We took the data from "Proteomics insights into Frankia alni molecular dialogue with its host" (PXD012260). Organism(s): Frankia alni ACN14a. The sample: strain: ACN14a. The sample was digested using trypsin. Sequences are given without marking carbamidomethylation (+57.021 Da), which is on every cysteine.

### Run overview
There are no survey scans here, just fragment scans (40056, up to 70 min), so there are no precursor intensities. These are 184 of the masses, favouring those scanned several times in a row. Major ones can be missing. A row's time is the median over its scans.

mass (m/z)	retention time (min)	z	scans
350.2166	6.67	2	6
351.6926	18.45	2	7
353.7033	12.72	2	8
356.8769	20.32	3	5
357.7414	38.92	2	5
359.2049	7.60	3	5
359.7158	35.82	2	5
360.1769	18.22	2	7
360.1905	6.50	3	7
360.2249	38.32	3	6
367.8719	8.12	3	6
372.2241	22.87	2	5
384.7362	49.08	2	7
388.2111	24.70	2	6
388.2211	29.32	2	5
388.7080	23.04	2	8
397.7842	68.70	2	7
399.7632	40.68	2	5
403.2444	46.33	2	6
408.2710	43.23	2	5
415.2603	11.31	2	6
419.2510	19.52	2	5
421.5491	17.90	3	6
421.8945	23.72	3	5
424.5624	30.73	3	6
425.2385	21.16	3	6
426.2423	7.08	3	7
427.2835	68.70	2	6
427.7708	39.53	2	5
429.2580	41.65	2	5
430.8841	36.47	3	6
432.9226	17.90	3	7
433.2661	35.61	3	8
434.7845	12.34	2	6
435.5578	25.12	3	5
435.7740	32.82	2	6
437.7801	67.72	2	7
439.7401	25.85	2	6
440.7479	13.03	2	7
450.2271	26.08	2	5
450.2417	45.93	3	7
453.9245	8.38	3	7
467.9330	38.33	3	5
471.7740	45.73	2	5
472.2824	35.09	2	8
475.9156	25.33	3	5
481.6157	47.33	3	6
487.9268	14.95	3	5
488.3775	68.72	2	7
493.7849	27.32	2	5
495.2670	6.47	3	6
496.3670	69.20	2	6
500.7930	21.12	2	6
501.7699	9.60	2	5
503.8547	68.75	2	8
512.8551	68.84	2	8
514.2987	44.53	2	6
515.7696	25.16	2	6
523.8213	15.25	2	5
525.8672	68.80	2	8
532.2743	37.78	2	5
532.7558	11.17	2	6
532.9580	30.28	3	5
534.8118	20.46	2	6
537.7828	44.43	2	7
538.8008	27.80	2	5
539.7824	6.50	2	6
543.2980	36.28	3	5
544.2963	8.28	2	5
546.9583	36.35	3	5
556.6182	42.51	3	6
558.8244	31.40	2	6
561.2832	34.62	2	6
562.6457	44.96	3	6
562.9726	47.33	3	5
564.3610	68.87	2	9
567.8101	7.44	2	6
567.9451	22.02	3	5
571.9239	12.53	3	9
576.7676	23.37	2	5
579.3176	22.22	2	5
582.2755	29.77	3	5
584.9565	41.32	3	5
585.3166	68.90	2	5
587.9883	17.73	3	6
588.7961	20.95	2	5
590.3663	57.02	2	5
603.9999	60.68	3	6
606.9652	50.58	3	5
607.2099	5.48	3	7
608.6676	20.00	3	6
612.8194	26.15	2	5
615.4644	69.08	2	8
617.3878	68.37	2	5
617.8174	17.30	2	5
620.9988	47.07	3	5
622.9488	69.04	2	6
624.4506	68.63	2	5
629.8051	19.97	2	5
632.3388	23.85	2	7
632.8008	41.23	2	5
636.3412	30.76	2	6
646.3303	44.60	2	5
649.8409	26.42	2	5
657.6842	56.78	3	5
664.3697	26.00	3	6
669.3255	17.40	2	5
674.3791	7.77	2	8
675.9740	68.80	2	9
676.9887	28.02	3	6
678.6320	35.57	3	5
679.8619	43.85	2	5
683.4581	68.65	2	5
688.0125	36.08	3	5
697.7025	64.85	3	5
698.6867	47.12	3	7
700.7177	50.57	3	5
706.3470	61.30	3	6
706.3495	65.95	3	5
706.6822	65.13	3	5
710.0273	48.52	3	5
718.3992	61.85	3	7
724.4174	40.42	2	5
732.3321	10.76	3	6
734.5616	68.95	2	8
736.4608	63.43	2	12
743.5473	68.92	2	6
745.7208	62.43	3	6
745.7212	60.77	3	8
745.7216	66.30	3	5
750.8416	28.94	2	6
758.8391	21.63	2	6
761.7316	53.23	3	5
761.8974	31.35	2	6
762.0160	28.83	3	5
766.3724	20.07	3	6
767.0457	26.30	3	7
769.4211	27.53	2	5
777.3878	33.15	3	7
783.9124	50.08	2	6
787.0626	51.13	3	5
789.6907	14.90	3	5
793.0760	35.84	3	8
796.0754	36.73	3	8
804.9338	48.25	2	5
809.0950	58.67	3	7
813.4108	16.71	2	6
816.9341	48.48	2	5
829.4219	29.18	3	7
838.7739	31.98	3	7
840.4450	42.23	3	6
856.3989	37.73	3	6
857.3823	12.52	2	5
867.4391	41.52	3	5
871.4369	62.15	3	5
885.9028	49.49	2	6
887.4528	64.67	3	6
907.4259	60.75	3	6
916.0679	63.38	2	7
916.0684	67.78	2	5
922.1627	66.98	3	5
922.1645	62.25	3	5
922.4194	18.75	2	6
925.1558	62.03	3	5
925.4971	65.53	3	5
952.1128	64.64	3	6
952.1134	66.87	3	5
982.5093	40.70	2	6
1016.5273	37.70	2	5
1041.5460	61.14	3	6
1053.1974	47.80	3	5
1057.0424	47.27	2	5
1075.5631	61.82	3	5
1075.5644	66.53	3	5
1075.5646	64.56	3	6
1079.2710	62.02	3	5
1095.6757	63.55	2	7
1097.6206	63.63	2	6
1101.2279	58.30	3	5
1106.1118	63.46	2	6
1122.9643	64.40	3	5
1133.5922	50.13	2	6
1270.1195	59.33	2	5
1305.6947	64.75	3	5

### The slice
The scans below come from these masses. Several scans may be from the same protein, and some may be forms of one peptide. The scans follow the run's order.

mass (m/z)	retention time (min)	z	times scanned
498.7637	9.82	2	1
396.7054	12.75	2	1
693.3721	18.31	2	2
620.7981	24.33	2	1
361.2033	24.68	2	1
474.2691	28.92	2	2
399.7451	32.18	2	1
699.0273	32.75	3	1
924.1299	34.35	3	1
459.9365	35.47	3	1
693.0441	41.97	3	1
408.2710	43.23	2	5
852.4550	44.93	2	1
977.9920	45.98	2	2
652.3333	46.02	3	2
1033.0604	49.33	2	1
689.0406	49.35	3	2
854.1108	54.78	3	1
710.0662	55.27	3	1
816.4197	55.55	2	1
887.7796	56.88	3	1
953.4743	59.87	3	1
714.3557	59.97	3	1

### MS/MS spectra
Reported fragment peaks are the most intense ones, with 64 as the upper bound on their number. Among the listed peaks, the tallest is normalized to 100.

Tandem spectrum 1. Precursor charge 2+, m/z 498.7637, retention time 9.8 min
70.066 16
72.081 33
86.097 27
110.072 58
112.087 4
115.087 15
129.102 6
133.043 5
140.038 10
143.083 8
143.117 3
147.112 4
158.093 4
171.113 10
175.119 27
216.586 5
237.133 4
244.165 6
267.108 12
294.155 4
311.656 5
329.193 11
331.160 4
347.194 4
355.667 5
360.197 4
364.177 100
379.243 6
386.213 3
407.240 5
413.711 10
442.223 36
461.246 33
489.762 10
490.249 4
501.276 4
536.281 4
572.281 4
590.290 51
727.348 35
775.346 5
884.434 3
Peak annotations:
175.119,y1 +R
360.197,y3 +GQ
461.246,y4 +T
590.290,y5 +E
727.348,y6 +H
364.177,y6 2+
413.711,y7 2+ +V
442.223,y8 2+ +G
171.113,b2 +IG
407.240,b4 +VH
536.281,b5 +E
158.093,y1-NH3
572.281,y5-H2O
355.667,y6-NH3 2+
143.117,a2
379.243,a4
489.762,parent-H2O 2+
490.249,parent-NH3 2+
237.133,int(VH)
267.108,int(HE)
294.155,int(GVH)
72.081,imm V
86.097,imm L/I
110.072,imm H
112.087,imm R-NH3
Assignment: IGVHETGQR
Confidence: 99%
From: Phosphomannomutase (FRAAL1199, Q0RRF8)

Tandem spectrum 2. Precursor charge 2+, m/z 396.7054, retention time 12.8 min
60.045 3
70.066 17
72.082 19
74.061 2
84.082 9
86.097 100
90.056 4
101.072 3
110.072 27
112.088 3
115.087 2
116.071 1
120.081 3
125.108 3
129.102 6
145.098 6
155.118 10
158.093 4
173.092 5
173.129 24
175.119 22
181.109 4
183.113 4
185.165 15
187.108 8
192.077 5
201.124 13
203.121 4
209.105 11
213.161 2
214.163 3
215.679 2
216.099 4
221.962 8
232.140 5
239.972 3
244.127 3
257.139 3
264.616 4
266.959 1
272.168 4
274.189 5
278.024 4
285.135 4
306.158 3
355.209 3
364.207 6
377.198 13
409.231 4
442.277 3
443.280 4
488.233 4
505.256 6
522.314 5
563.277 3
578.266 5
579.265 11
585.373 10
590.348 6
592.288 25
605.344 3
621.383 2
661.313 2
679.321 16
Peak annotations:
175.119,y1 +R
306.158,y2 +M
377.198,y3 +A
505.256,y4 +Q
592.288,y5 +S
679.321,y6 +S
201.124,b2 +LS
158.093,y1-NH3
488.233,y4-NH3
661.313,y6-H2O
183.113,b2-H2O
173.129,a2
216.099,int(SQ)
60.045,imm S
86.097,imm L/I
101.072,imm Q
112.088,imm R-NH3
Assignment: LSSQAMR
Confidence: 99%
From: Uncharacterized protein (FRAAL4239, Q0RHZ2)

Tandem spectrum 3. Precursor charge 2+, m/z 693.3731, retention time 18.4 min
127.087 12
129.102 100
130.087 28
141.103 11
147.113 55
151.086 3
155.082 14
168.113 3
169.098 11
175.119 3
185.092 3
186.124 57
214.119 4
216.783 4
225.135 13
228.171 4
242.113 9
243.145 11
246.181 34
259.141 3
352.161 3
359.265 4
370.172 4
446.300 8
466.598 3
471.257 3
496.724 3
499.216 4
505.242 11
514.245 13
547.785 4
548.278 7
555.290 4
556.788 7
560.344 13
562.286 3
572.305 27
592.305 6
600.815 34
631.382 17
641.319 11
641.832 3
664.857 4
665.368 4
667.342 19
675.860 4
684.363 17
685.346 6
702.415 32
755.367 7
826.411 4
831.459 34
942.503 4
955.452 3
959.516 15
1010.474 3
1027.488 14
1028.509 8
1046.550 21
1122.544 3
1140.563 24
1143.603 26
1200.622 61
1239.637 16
Peak annotations:
147.113,y1 +K
246.181,y2 +V
359.265,y3 +L
446.300,y4 +S
560.344,y5 +N
631.382,y6 +A
702.415,y7 +A
831.459,y8 +E
959.516,y9 +Q
1046.550,y10 +S
1143.603,y11 +P
572.305,y11 2+
1200.622,y12 +G
600.815,y12 2+
664.857,y13 2+ +K
186.124,b2 +GK
243.145,b3 +G
555.290,b6 +PSQ
755.367,b8 +EA
826.411,b9 +A
1027.488,b11 +NS
514.245,b11 2+
1140.563,b12 +L
1239.637,b13 +V
129.102,y1-H2O
130.087,y1-NH3
228.171,y2-H2O
471.257,y9-H2O 2+
592.305,y12-NH3 2+
168.113,b2-H2O
169.098,b2-NH3
225.135,b3-H2O
505.242,b11-H2O 2+
684.363,parent-H2O 2+
127.087,int(GP-CO)
155.082,int(GP)
185.092,int(PS)
242.113,int(GPS)
370.172,int(GPSQ)
Assignment: GKGPSQEAANSLVK
Confidence: 99%
From: Polysaccharide chain length determinant N-terminal domain-containing protein (FRAAL6249, Q0RCF3)

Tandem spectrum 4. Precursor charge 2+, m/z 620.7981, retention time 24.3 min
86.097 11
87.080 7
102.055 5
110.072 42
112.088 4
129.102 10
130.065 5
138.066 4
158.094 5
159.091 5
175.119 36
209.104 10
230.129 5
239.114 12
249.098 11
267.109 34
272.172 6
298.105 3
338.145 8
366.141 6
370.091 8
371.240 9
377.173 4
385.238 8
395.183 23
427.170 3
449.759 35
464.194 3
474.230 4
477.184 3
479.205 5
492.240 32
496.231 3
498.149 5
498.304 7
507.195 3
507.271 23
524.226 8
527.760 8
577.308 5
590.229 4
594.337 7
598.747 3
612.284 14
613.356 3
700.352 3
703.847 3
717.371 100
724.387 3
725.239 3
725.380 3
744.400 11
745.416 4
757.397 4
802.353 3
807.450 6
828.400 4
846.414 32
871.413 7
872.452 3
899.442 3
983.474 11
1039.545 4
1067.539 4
Peak annotations:
175.119,y1 +R
717.371,y6
846.414,y7 +E
983.474,y8 +H
492.240,y8 2+
527.760,y9 2+ +A
395.183,b3 +WAH
524.226,b4 +E
158.094,y1-NH3
828.400,y7-H2O
377.173,b3-H2O
230.129,a2
496.231,a4
612.284,parent-NH3 2+
209.104,int(AH)
239.114,int(HE-CO)
249.098,int(HE-H2O)
267.109,int(HE)
338.145,int(AHE)
86.097,imm L/I
102.055,imm E
110.072,imm H
112.088,imm R-NH3
159.091,imm W
Assignment: WAHEPTCLAR
Confidence: 99%
From: Polysaccharide chain length determinant N-terminal domain-containing protein (FRAAL6249, Q0RCF3)

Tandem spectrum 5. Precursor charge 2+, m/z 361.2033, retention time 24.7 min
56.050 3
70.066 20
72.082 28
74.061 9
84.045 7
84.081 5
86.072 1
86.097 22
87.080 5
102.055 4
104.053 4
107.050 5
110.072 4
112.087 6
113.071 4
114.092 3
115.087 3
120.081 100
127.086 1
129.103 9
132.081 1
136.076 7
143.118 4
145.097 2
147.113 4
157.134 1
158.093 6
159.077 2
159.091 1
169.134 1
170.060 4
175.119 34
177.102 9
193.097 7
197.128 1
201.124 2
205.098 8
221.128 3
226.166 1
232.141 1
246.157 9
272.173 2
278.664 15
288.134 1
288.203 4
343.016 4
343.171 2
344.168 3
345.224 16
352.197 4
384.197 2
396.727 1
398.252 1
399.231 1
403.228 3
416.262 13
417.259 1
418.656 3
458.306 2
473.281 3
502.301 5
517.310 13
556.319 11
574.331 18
Peak annotations:
175.119,y1 +R
288.203,y2 +L
345.224,y3 +G
416.262,y4 +A
517.310,y5 +T
574.331,y6 +G
205.098,b2 +FG
158.093,y1-NH3
398.252,y4-H2O
399.231,y4-NH3
556.319,y6-H2O
278.664,y6-H2O 2+
288.134,b3-H2O
177.102,a2
352.197,parent-H2O 2+
159.077,int(GT)
74.061,imm T
86.097,imm L/I
112.087,imm R-NH3
120.081,imm F
Assignment: FGTAGLR
Confidence: 99%
From: Phosphomannomutase (FRAAL1199, Q0RRF8)

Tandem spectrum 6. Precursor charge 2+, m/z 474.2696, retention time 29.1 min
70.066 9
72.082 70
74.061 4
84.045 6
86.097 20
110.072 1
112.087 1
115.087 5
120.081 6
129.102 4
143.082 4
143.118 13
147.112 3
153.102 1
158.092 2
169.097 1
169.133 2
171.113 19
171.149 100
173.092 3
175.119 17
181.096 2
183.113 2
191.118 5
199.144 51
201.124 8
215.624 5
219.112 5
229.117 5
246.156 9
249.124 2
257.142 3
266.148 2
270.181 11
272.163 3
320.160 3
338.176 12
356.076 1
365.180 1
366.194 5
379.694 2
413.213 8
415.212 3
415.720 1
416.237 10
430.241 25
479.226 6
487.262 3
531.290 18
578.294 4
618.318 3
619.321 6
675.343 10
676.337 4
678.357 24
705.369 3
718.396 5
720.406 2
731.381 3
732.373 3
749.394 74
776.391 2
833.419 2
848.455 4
Peak annotations:
175.119,y1 +R
430.241,y4 +PAS
215.624,y4 2+
531.290,y5 +T
266.148,y5 2+
678.357,y6 +F
749.394,y7 +A
848.455,y8 +V
199.144,b2 +VV
270.181,b3 +A
158.092,y1-NH3
413.213,y4-NH3
257.142,y5-H2O 2+
731.381,y7-H2O
732.373,y7-NH3
366.194,y7-H2O 2+
171.149,a2
143.118,int(VA-CO)
169.097,int(PA)
171.113,int(VA)
191.118,int(AF-CO)
219.112,int(AF)
249.124,int(FT)
320.160,int(AFT)
70.066,imm P
72.082,imm V
74.061,imm T
112.087,imm R-NH3
120.081,imm F
Assignment: VVAFTPASR
Confidence: 99%
From: Polysaccharide chain length determinant N-terminal domain-containing protein (FRAAL6249, Q0RCF3)

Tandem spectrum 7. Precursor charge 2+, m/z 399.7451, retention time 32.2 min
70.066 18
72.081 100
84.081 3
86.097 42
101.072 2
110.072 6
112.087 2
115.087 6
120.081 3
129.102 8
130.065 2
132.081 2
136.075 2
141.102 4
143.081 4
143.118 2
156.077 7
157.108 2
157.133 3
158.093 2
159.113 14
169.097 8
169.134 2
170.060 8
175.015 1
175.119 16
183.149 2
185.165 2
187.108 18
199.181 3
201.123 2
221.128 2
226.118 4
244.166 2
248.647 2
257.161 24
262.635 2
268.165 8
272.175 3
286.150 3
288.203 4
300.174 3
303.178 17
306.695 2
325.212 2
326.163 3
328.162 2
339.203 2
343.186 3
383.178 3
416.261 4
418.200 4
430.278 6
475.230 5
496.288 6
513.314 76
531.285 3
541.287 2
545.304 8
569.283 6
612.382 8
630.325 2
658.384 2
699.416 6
Peak annotations:
175.119,y1 +R
288.203,y2 +L
416.261,y3 +Q
513.314,y4 +P
257.161,y4 2+
612.382,y5 +V
306.695,y5 2+
699.416,y6 +S
187.108,b2 +VS
157.108,y1-H2O
158.093,y1-NH3
496.288,y4-NH3
248.647,y4-NH3 2+
169.097,b2-H2O
268.165,b3-H2O
159.113,a2
226.118,int(PQ)
339.203,int(PQL)
70.066,imm P
72.081,imm V
86.097,imm L/I
101.072,imm Q
112.087,imm R-NH3
Assignment: VSVPQLR
Confidence: 99%
From: Uncharacterized protein (FRAAL4239, Q0RHZ2)

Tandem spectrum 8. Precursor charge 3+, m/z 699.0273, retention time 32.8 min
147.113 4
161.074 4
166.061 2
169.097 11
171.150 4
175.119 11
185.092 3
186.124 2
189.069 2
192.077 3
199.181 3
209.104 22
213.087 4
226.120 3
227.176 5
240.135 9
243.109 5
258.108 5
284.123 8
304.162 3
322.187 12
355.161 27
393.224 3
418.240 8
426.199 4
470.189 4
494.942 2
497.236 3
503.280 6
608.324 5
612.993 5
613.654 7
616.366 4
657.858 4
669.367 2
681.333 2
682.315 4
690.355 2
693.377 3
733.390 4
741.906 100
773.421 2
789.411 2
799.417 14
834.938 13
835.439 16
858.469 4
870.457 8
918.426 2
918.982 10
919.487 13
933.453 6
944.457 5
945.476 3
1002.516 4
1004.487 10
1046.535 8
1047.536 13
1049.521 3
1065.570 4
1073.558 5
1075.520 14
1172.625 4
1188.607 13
Peak annotations:
175.119,y1 +R
418.240,y4 +TAA
608.324,y12 2+
657.858,y13 2+ +V
693.377,y14 2+ +A
741.906,y15 2+ +P
799.417,y16 2+ +D
834.938,y17 2+ +A
870.457,y18 2+ +A
918.982,y19 2+ +P
612.993,y19 3+
258.108,b3 +AAD
355.161,b4 +P
426.199,b5 +A
497.236,b6 +A
733.390,y15-NH3 2+
1047.536,parent 2+
169.097,int(PA)
185.092,int(SP)
213.087,int(DP)
240.135,int(PAA)
284.123,int(ADP)
835.439,y17 2+ iso1
919.487,y19 2+ iso1
Assignment: AADPAADPAVSSPAALRDTAAR as its M+1 isotope
Confidence: 90%
From: Uncharacterized protein (FRAAL4239, Q0RHZ2)

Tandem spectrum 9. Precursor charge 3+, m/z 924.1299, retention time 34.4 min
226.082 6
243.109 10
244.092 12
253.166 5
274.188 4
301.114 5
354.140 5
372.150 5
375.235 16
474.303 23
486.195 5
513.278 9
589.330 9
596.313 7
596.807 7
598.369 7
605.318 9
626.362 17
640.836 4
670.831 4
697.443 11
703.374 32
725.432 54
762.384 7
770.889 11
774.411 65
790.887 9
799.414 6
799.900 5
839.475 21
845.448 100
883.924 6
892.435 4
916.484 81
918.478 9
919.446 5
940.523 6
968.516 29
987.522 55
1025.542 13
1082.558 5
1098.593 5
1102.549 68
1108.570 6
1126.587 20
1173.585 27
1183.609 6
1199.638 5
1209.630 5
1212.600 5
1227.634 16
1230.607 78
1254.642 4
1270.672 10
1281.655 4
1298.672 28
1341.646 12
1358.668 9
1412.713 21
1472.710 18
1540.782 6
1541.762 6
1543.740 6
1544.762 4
Peak annotations:
274.188,y2 +VR
375.235,y3 +T
474.303,y4 +V
589.330,y5 +D
703.374,y6 +N
774.411,y7 +A
845.448,y8 +A
916.484,y9 +A
987.522,y10 +A
1102.549,y11 +D
1173.585,y12 +A
1230.607,y13 +G
1358.668,y14 +Q
1472.710,y15 +N
1543.740,y16 +A
513.278,b4
626.362,b5 +L
725.432,b6 +V
839.475,b7 +N
968.516,b8 +E
1025.542,b9 +G
1126.587,b10 +T
1227.634,b11 +T
1298.672,b12 +A
1412.713,b13 +N
1540.782,b14 +Q
770.889,b14 2+
892.435,b17 2+ +GAD
1212.600,y13-H2O
1341.646,y14-NH3
670.831,y14-H2O 2+
253.166,b2-NH3
1108.570,b10-H2O
1209.630,b11-H2O
605.318,b11-H2O 2+
1281.655,b12-NH3
640.836,b12-H2O 2+
762.384,b14-NH3 2+
790.887,b15-NH3 2+
883.924,b17-NH3 2+
919.446,b18-NH3 2+
598.369,a5
940.523,a8
1098.593,a10
1199.638,a11
1270.672,a12
243.109,int(NQ)
244.092,int(DQ)
301.114,int(NEG)
372.150,int(QGAD)
Assignment: LRDQLVNEGTTANQGADAAAANDVTVR
Confidence: 99%
From: Polysaccharide chain length determinant N-terminal domain-containing protein (FRAAL6249, Q0RCF3)

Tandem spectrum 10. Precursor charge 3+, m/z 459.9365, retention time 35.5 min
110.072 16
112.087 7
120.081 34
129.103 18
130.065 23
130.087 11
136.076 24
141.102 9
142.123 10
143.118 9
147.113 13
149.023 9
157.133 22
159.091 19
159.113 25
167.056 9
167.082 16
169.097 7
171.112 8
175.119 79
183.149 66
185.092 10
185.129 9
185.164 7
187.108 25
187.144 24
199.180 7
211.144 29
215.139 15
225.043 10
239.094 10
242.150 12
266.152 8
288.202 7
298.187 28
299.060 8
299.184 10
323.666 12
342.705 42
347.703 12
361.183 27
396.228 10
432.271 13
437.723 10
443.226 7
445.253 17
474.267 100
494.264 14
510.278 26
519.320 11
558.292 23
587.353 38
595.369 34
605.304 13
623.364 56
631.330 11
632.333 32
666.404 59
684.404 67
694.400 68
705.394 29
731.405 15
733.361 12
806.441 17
Peak annotations:
175.119,y1 +R
361.183,y3 +AD
474.267,y4 +L
587.353,y5 +I
684.404,y6 +P
342.705,y6 2+
299.184,b3 +AAR
510.278,b6 +PGG
623.364,b7 +L
694.400,b8 +A
347.703,b8 2+
595.369,a7
666.404,a8
141.102,int(AP-CO)
143.118,int(GL-CO)
157.133,int(LA-CO)
169.097,int(AP)
171.112,int(GL)
183.149,int(PI-CO)
185.129,int(LA)
211.144,int(PI)
242.150,int(GLA)
396.228,int(PGGLA)
112.087,imm R-NH3
Assignment: AARPGGLAPILADR
Confidence: 99%
From: Polysaccharide chain length determinant N-terminal domain-containing protein (FRAAL6249, Q0RCF3)

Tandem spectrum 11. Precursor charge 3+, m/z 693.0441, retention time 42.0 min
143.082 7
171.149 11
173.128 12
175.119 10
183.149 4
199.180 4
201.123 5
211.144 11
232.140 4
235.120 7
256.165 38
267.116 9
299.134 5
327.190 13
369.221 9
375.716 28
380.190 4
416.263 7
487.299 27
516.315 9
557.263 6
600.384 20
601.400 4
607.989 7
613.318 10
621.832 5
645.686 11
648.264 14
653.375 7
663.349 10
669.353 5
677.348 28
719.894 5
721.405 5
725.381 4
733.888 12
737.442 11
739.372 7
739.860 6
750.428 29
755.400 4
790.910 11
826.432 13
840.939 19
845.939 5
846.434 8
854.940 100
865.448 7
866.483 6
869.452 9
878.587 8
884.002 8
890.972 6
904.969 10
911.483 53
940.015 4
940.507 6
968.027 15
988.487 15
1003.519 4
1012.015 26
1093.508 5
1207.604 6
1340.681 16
Peak annotations:
175.119,y1 +R
232.140,y2 +G
416.263,y4 +AL
487.299,y5 +A
600.384,y6 +L
737.442,y7 +H
369.221,y7 2+
866.483,y8 +E
755.400,y14 2+
790.910,y15 2+ +A
826.432,y16 2+ +A
854.940,y17 2+ +G
911.483,y18 2+ +L
607.989,y18 3+
968.027,y19 2+ +L
645.686,y19 3+
143.082,b2 +AA
256.165,b3 +L
1340.681,b14
739.372,b15 2+ +H
845.939,y17-H2O 2+
846.434,y17-NH3 2+
Assignment: AALLGAASREEAAEHLAALGR
Confidence: 99%
From: Uncharacterized protein (FRAAL4239, Q0RHZ2)

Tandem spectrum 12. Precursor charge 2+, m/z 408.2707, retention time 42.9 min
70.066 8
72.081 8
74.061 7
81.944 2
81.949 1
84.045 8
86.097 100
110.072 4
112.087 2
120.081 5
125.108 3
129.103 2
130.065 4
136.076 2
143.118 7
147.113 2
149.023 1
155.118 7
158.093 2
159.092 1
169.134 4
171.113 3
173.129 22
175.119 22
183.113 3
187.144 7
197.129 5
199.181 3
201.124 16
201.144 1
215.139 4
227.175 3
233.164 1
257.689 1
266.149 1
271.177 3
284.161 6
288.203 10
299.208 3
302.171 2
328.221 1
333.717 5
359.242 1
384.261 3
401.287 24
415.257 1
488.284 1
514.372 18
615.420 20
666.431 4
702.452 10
Peak annotations:
175.119,y1 +R
288.203,y2 +L
401.287,y3 +L
514.372,y4 +L
257.689,y4 2+
615.420,y5 +T
702.452,y6 +S
201.124,b2 +LS
302.171,b3 +T
415.257,b4 +L
158.093,y1-NH3
271.177,y2-NH3
384.261,y3-NH3
299.208,y5-H2O 2+
183.113,b2-H2O
284.161,b3-H2O
173.129,a2
187.144,int(TL-CO)
197.129,int(TL-H2O)
199.181,int(LL-CO)
215.139,int(TL)
227.175,int(LL)
328.221,int(TLL)
74.061,imm T
86.097,imm L/I
112.087,imm R-NH3
Assignment: LSTLLLR
Confidence: 99%
From: Uncharacterized protein (FRAAL4239, Q0RHZ2)

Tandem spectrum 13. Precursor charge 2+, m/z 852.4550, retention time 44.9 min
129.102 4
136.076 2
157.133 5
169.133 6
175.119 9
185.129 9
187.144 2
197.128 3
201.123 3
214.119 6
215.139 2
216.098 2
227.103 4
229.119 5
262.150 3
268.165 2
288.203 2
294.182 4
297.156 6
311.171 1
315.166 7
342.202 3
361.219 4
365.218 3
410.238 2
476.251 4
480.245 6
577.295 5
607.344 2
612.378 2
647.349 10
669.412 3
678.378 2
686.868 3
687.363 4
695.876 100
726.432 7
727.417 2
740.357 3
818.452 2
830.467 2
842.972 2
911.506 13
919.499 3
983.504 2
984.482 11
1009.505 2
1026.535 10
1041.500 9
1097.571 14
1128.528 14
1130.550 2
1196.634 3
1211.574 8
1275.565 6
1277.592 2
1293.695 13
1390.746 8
Peak annotations:
175.119,y1 +R
288.203,y2 +L
612.378,y5 +PNL
726.432,y7 +GG
911.506,y9 +GQ
1026.535,y10 +D
1097.571,y11 +A
1196.634,y12 +V
1293.695,y13 +P
647.349,y13 2+
1390.746,y14 +P
695.876,y14 2+
185.129,b2 +LA
607.344,b6
678.378,b7 +A
1009.505,y10-NH3
686.868,y14-H2O 2+
687.363,y14-NH3 2+
157.133,a2
169.133,int(PV-CO)
197.128,int(PV)
227.103,int(EP)
268.165,int(PVA)
294.182,int(PPV)
365.218,int(PPVA)
480.245,int(PPVAD)
Assignment: LAEPPVADGQGGPNLLR
Confidence: 99%
From: Polysaccharide chain length determinant N-terminal domain-containing protein (FRAAL6249, Q0RCF3)
Probable second peptide in the scan: VNTLM(ox)SGPFYTDVSR (2+), giving b2 214.119, y2 262.150, b3 315.166, y3 361.219, y5 577.295, y6 740.357, y8 984.482, y9 1041.500, y10 1128.528, y11 1275.565

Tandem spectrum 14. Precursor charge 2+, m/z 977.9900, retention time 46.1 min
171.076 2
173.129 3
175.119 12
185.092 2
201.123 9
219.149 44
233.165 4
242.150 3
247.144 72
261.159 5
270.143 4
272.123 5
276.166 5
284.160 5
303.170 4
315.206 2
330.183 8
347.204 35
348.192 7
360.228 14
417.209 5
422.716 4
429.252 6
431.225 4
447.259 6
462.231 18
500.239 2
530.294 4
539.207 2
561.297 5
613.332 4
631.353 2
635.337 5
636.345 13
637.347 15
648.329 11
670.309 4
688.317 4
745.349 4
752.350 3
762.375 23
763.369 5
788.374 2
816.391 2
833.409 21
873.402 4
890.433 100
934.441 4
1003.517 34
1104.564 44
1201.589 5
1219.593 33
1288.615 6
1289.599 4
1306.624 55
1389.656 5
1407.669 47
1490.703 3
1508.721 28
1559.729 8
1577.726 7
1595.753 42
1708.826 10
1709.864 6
Peak annotations:
175.119,y1 +R
276.166,y2 +T
347.204,y3 +A
462.231,y4 +D
561.297,y5 +V
648.329,y6 +S
762.375,y7 +N
833.409,y8 +A
890.433,y9 +G
1003.517,y10 +L
1104.564,y11 +T
1219.593,y12 +D
1306.624,y13 +S
1407.669,y14 +T
1508.721,y15 +T
1595.753,y16 +S
1708.826,y17 +L
247.144,b2 +VF
360.228,b3 +L
447.259,b4 +S
745.349,y7-NH3
816.391,y8-NH3
873.402,y9-NH3
1201.589,y12-H2O
1288.615,y13-H2O
1289.599,y13-NH3
1389.656,y14-H2O
1490.703,y15-H2O
1577.726,y16-H2O
429.252,b4-H2O
530.294,b5-H2O
219.149,a2
173.129,int(LS-CO)
201.123,int(LS)
233.165,int(FL-CO)
242.150,int(LGA)
261.159,int(FL)
330.183,int(FLS-H2O)
348.192,int(FLS)
Assignment: VFLSTTSDTLGANSVDATR
Confidence: 99%
From: Polysaccharide chain length determinant N-terminal domain-containing protein (FRAAL6249, Q0RCF3)

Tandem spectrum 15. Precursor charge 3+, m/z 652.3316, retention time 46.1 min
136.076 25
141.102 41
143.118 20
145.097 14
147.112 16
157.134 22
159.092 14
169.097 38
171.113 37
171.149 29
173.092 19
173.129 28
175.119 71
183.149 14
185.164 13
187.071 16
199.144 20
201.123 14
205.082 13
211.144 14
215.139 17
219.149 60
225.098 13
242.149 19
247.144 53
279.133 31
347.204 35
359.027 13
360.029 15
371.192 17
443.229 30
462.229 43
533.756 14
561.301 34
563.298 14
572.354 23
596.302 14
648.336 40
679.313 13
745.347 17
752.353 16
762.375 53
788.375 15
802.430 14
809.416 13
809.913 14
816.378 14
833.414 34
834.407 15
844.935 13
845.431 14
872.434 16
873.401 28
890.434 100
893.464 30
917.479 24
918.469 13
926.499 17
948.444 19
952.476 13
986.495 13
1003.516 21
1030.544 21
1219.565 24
Same neutral mass as scan 14, at another charge and at about the same time. Shared peaks include that scan's y3, y4, y5, y6, y7, y8, y9 and y10.
Peak annotations:
175.119,y1 +R
347.204,y3 +AT
462.229,y4 +D
561.301,y5 +V
648.336,y6 +S
762.375,y7 +N
833.414,y8 +A
890.434,y9 +G
1003.516,y10 +L
247.144,b2 +VF
952.476,b9
745.347,y7-NH3
816.378,y8-NH3
872.434,y9-H2O
873.401,y9-NH3
986.495,y10-NH3
219.149,a2
143.118,int(LG-CO)
145.097,int(AT-CO)
171.113,int(LG)
173.092,int(AT)
173.129,int(LS-CO)
187.071,int(DA)
201.123,int(LS)
215.139,int(TL)
242.149,int(LGA)
Assignment: VFLSTTSDTLGANSVDATR
Confidence: 99%
From: Polysaccharide chain length determinant N-terminal domain-containing protein (FRAAL6249, Q0RCF3)

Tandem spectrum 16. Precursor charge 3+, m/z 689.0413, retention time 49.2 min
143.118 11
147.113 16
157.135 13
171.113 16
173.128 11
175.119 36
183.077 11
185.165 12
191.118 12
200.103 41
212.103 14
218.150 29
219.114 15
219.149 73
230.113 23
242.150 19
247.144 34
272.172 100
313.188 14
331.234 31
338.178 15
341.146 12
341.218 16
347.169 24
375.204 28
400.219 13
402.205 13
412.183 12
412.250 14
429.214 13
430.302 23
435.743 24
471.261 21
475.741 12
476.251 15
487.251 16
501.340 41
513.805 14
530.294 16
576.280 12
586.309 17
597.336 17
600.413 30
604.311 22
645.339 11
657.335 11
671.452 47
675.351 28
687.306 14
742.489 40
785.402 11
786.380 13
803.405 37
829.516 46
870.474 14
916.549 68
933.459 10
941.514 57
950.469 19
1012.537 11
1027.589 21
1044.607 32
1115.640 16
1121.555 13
Peak annotations:
147.113,y1 +K
218.150,y2 +A
331.234,y3 +I
430.302,y4 +V
501.340,y5 +A
600.413,y6 +V
671.452,y7 +A
742.489,y8 +A
829.516,y9 +S
916.549,y10 +S
1044.607,y11 +Q
1115.640,y12 +A
247.144,b2 +FV
375.204,b3 +Q
476.251,b4 +T
604.311,b5 +Q
675.351,b6 +A
803.405,b7 +Q
950.469,b8 +F
1027.589,y11-NH3
513.805,y11-H2O 2+
657.335,b6-H2O
785.402,b7-H2O
786.380,b7-NH3
933.459,b8-NH3
219.149,a2
143.118,int(AV-CO)
171.113,int(AV)
191.118,int(FA-CO)
200.103,int(QA)
212.103,int(QT-H2O)
219.114,int(FA)
230.113,int(QT)
242.150,int(AAV)
313.188,int(AAVA)
341.218,int(AVAV)
347.169,int(AQF)
429.214,int(QTQA)
Assignment: FVQTQAQFAQSSAAVAVIAK
Confidence: 99%
From: Polysaccharide chain length determinant N-terminal domain-containing protein (FRAAL6249, Q0RCF3)

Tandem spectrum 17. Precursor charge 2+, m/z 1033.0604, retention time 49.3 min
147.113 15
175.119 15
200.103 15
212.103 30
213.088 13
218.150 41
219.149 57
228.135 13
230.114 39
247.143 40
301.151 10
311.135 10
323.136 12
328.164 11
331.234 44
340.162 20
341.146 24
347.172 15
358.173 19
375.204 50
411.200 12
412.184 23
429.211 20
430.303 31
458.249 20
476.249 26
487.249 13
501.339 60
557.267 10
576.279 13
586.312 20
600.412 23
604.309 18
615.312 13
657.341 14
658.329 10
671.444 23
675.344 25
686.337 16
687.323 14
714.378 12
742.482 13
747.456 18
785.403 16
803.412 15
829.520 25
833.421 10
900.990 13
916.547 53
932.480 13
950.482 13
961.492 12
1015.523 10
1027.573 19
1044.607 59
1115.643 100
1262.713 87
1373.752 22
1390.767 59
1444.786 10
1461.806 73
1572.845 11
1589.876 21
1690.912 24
Same neutral mass as scan 16, in a different charge state and at about the same time. Recurring here: that scan's y5, y6, y7, y8, y9, y10, y11 and y12.
Peak annotations:
147.113,y1 +K
218.150,y2 +A
331.234,y3 +I
430.303,y4 +V
501.339,y5 +A
600.412,y6 +V
671.444,y7 +A
742.482,y8 +A
829.520,y9 +S
916.547,y10 +S
1044.607,y11 +Q
1115.643,y12 +A
1262.713,y13 +F
1390.767,y14 +Q
1461.806,y15 +A
1589.876,y16 +Q
1690.912,y17 +T
247.143,b2 +FV
375.204,b3 +Q
476.249,b4 +T
604.309,b5 +Q
675.344,b6 +A
803.412,b7 +Q
950.482,b8 +F
1027.573,y11-NH3
1373.752,y14-NH3
1444.786,y15-NH3
1572.845,y16-NH3
900.990,y18-H2O 2+
358.173,b3-NH3
657.341,b6-H2O
785.403,b7-H2O
219.149,a2
200.103,int(QA)
212.103,int(QT-H2O)
228.135,int(VQ)
230.114,int(QT)
301.151,int(TQA)
328.164,int(QAQ)
347.172,int(AQF)
429.211,int(QTQA)
Assignment: FVQTQAQFAQSSAAVAVIAK
Confidence: 99%
From: Polysaccharide chain length determinant N-terminal domain-containing protein (FRAAL6249, Q0RCF3)

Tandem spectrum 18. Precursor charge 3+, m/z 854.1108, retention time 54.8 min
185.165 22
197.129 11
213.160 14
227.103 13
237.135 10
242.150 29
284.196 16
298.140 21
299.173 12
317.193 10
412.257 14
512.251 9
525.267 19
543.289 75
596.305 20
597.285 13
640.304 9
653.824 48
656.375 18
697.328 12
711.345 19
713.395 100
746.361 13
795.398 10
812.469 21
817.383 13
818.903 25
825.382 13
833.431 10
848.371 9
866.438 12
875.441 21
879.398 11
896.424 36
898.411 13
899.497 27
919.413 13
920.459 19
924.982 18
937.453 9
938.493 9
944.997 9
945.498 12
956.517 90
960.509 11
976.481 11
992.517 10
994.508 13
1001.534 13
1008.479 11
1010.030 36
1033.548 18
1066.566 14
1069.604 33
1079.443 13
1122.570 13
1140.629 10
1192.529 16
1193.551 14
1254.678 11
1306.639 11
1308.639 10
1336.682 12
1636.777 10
Peak annotations:
317.193,y3 +AAR
543.289,y5 +PE
656.375,y6 +I
713.395,y7 +G
812.469,y8 +V
899.497,y9 +S
956.517,y10 +G
1069.604,y11 +L
1140.629,y12 +A
1254.678,y13 +N
697.328,b9
825.382,b11 +GA
896.424,b12 +A
1193.551,b15 +PEA
1306.639,b16 +L
879.398,b12-NH3
227.103,int(PE)
242.150,int(ALG)
298.140,int(APE)
299.173,int(ALN)
412.257,int(LNAL)
525.267,int(PEALN)
596.305,int(PEALNA)
Assignment: NAPGSAGAAGAAPEALNALGSVGIPEAAR
Confidence: 99%
From: Uncharacterized protein (FRAAL4239, Q0RHZ2)

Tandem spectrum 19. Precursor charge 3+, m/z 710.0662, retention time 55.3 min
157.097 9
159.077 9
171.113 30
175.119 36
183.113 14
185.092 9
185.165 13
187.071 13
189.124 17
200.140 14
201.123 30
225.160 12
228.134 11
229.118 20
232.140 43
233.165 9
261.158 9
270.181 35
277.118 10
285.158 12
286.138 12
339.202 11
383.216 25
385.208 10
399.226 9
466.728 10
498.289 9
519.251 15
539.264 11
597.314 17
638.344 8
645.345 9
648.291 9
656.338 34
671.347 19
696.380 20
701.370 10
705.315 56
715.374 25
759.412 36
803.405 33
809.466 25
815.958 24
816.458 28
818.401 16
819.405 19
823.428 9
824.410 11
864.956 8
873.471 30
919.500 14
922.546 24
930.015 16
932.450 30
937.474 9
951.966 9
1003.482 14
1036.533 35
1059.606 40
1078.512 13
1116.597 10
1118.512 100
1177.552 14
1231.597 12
Peak annotations:
175.119,y1 +R
383.216,y3 +AH
597.314,y5 +VD
696.380,y6 +V
809.466,y7 +L
922.546,y8 +L
1059.606,y9 +H
759.412,y14 2+
815.958,y15 2+ +I
873.471,y16 2+ +D
930.015,y17 2+ +I
171.113,b2 +LG
270.181,b3 +V
498.289,b5 +ID
864.956,y16-NH3 2+
286.138,int(DIG)
385.208,int(GVID)
399.226,int(IDIG)
816.458,y15 2+ iso1
Assignment: LGVIDIGSNTVHLLVVDAHR
Confidence: 99%
From: Exopolyphosphatase (FRAAL0968, Q0RS31)
Probable second peptide in the scan: LFFQHFADTSLLGEATDGR (3+), giving y2 232.140, b2 261.158, y5 519.251, y6 648.291, y7 705.315, y8 818.401

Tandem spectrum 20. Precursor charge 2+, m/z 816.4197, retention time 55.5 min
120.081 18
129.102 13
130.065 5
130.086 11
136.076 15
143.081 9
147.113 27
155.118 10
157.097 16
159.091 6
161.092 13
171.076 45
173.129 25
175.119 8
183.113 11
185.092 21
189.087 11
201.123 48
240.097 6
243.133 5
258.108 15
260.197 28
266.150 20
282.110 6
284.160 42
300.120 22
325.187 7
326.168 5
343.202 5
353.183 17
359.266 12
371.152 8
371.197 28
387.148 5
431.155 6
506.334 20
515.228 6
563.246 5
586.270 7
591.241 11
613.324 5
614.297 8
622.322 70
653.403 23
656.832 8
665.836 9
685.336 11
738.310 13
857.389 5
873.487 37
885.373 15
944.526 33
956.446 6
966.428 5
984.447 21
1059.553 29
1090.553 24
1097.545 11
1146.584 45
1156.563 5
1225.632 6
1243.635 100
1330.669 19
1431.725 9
Peak annotations:
147.113,y1 +K
260.197,y2 +I
359.266,y3 +V
506.334,y4 +F
653.403,y5 +F
873.487,y7 +GY
944.526,y8 +A
1059.553,y9 +D
1146.584,y10 +S
1243.635,y11 +P
622.322,y11 2+
1330.669,y12 +S
665.836,y12 2+
1431.725,y13 +T
201.123,b2 +LS
129.102,y1-H2O
130.086,y1-NH3
1225.632,y11-H2O
656.832,y12-H2O 2+
183.113,b2-H2O
284.160,b3-H2O
371.197,b4-H2O
173.129,a2
157.097,int(SP-CO)
161.092,int(ST-CO)
171.076,int(ST-H2O)
185.092,int(SP)
189.087,int(ST)
282.110,int(PSD-H2O)
300.120,int(PSD)
387.148,int(SPSD)
515.228,int(GYFF)
591.241,int(PSDAGY)
120.081,imm F
136.076,imm Y
Assignment: LSTSPSDAGYFFVIK
Confidence: 99%
From: Polysaccharide chain length determinant N-terminal domain-containing protein (FRAAL6249, Q0RCF3)

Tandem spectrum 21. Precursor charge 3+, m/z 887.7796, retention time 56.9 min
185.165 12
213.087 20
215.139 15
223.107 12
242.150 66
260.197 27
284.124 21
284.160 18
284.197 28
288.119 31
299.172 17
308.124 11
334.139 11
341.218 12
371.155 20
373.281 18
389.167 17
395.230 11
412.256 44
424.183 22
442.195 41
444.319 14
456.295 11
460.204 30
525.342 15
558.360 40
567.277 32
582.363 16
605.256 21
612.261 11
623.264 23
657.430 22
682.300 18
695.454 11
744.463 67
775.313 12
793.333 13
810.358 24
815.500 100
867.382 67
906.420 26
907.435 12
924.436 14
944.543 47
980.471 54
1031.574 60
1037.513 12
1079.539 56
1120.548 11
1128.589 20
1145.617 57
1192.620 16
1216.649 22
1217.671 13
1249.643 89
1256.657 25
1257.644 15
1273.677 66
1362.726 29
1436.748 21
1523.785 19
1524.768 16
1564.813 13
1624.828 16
Peak annotations:
260.197,y2 +IK
373.281,y3 +L
444.319,y4 +A
558.360,y5 +N
657.430,y6 +V
744.463,y7 +S
815.500,y8 +A
944.543,y9 +E
1031.574,y10 +S
1145.617,y11 +N
1216.649,y12 +A
1273.677,y13 +G
1436.748,y14 +Y
1523.785,y15 +S
1624.828,y16 +T
288.119,b3 +SAE
389.167,b4 +T
460.204,b5 +A
623.264,b6 +Y
924.436,b9 +STL
1037.513,b10 +L
1128.589,y11-NH3
1256.657,y13-NH3
371.155,b4-H2O
442.195,b5-H2O
605.256,b6-H2O
793.333,b8-H2O
906.420,b9-H2O
1120.548,b11-H2O
215.139,int(TL)
299.172,int(NAL)
308.124,int(SYG)
412.256,int(NALI)
Assignment: SAETAYSTLLTSYGANSEASVNALIK
Confidence: 99%
From: Polysaccharide chain length determinant N-terminal domain-containing protein (FRAAL6249, Q0RCF3)

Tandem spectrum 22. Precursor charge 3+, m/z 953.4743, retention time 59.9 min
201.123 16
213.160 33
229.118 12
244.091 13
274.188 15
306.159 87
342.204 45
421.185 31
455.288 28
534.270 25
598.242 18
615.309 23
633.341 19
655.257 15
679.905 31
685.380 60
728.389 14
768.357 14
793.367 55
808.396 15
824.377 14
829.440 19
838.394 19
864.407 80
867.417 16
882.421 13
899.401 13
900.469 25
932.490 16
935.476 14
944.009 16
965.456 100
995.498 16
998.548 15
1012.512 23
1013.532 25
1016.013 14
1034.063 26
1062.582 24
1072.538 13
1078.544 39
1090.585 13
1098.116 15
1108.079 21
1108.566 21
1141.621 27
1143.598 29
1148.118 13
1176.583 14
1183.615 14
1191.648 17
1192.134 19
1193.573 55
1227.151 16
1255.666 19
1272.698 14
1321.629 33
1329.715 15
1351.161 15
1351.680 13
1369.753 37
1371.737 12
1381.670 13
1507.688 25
Peak annotations:
306.159,y2 +MR
421.185,y3 +D
534.270,y4 +L
633.341,y5 +V
793.367,y6 +C
864.407,y7 +A
965.456,y8 +T
1078.544,y9 +L
1193.573,y10 +D
1321.629,y11 +Q
1507.688,y13 +GE
838.394,y15 2+ +PA
213.160,b2 +LV
342.204,b3 +E
455.288,b4 +L
1183.615,b12
995.498,b10-H2O
201.123,int(SL)
229.118,int(VE)
244.091,int(QD)
Assignment: LVELLDADGSLGPAGEQDLTACVLDMR
Confidence: 90%
From: Exopolyphosphatase (FRAAL0968, Q0RS31)

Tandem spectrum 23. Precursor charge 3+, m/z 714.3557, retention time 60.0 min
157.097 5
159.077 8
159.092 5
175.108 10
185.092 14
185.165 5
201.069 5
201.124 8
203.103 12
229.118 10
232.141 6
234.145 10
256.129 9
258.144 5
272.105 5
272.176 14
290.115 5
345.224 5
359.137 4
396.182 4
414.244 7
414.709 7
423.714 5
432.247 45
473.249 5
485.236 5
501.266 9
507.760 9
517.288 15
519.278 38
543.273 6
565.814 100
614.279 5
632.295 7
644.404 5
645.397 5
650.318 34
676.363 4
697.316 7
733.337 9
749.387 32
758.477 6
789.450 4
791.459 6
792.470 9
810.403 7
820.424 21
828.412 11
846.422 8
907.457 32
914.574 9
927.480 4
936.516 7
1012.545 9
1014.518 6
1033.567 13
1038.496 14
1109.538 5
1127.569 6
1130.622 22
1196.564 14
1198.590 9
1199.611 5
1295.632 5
Peak annotations:
234.145,y2 +SK
432.247,y4 +PT
519.278,y5 +S
650.318,y6 +M
749.387,y7 +V
820.424,y8 +A
907.457,y9 +S
1038.496,y10 +M
1109.538,y11 +A
1196.564,y12 +S
1295.632,y13 +V
203.103,b2 +TT
632.295,b7
733.337,b8 +T
846.422,b9 +L
159.092,y3-H2O 2+
501.266,y5-H2O
185.092,b2-H2O
256.129,b3-H2O
485.236,b6-H2O
614.279,b7-H2O
828.412,b9-H2O
927.480,b10-H2O
1014.518,b11-H2O
175.108,a2
159.077,int(AS)
258.144,int(VSA)
272.105,int(SAM-H2O)
290.115,int(SAM)
Assignment: TTASAAETLVSAMSAVMSPTSK
Confidence: 99%
From: Polysaccharide chain length determinant N-terminal domain-containing protein (FRAAL6249, Q0RCF3)

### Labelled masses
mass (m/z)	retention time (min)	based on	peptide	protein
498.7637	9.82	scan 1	IGVHETGQR	Phosphomannomutase (Q0RRF8)
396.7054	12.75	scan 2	LSSQAMR	Uncharacterized protein (Q0RHZ2)
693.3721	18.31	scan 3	GKGPSQEAANSLVK	Polysaccharide chain length determinant N-terminal domain-containing protein (Q0RCF3)
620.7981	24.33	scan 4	WAHEPTCLAR	Polysaccharide chain length determinant N-terminal domain-containing protein (Q0RCF3)
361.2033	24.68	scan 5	FGTAGLR	Phosphomannomutase (Q0RRF8)
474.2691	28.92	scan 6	VVAFTPASR	Polysaccharide chain length determinant N-terminal domain-containing protein (Q0RCF3)
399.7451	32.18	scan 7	VSVPQLR	Uncharacterized protein (Q0RHZ2)
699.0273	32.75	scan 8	AADPAADPAVSSPAALRDTAAR as its M+1 isotope	Uncharacterized protein (Q0RHZ2)
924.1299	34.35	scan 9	LRDQLVNEGTTANQGADAAAANDVTVR	Polysaccharide chain length determinant N-terminal domain-containing protein (Q0RCF3)
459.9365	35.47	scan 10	AARPGGLAPILADR	Polysaccharide chain length determinant N-terminal domain-containing protein (Q0RCF3)
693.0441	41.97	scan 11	AALLGAASREEAAEHLAALGR	Uncharacterized protein (Q0RHZ2)
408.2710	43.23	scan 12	LSTLLLR	Uncharacterized protein (Q0RHZ2)
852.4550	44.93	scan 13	LAEPPVADGQGGPNLLR	Polysaccharide chain length determinant N-terminal domain-containing protein (Q0RCF3)
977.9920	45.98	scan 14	VFLSTTSDTLGANSVDATR	Polysaccharide chain length determinant N-terminal domain-containing protein (Q0RCF3)
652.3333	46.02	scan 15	VFLSTTSDTLGANSVDATR	Polysaccharide chain length determinant N-terminal domain-containing protein (Q0RCF3)
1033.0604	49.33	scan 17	FVQTQAQFAQSSAAVAVIAK	Polysaccharide chain length determinant N-terminal domain-containing protein (Q0RCF3)
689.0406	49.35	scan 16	FVQTQAQFAQSSAAVAVIAK	Polysaccharide chain length determinant N-terminal domain-containing protein (Q0RCF3)
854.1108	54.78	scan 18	NAPGSAGAAGAAPEALNALGSVGIPEAAR	Uncharacterized protein (Q0RHZ2)
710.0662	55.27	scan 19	LGVIDIGSNTVHLLVVDAHR	Exopolyphosphatase (Q0RS31)
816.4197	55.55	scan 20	LSTSPSDAGYFFVIK	Polysaccharide chain length determinant N-terminal domain-containing protein (Q0RCF3)
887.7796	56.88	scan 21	SAETAYSTLLTSYGANSEASVNALIK	Polysaccharide chain length determinant N-terminal domain-containing protein (Q0RCF3)
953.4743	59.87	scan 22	LVELLDADGSLGPAGEQDLTACVLDMR	Exopolyphosphatase (Q0RS31)
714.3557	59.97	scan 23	TTASAAETLVSAMSAVMSPTSK	Polysaccharide chain length determinant N-terminal domain-containing protein (Q0RCF3)

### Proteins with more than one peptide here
- Scans 1 and 5: 2 peptides of Phosphomannomutase (FRAAL1199, Q0RRF8). These scans cover residues 63-69 and 494-502 of its 650 residues.
- Scans 2, 7, 8, 11, 12 and 18: 6 peptides of Uncharacterized protein (FRAAL4239, Q0RHZ2). These scans cover residues 6-41, 75-96, 145-172 and 205-211 of its 217 residues.
- Scans 3, 4, 6, 9, 10, 13, 14, 15, 16, 17, 20, 21 and 23: 11 peptides of Polysaccharide chain length determinant N-terminal domain-containing protein (FRAAL6249, Q0RCF3). These scans cover residues 59-97, 110-191, 218-234, 284-314, 365-374 and 393-406 of its 523 residues.
- Scans 19 and 22: 2 peptides of Exopolyphosphatase (FRAAL0968, Q0RS31). These scans cover residues 115-134 and 150-176 of its 423 residues.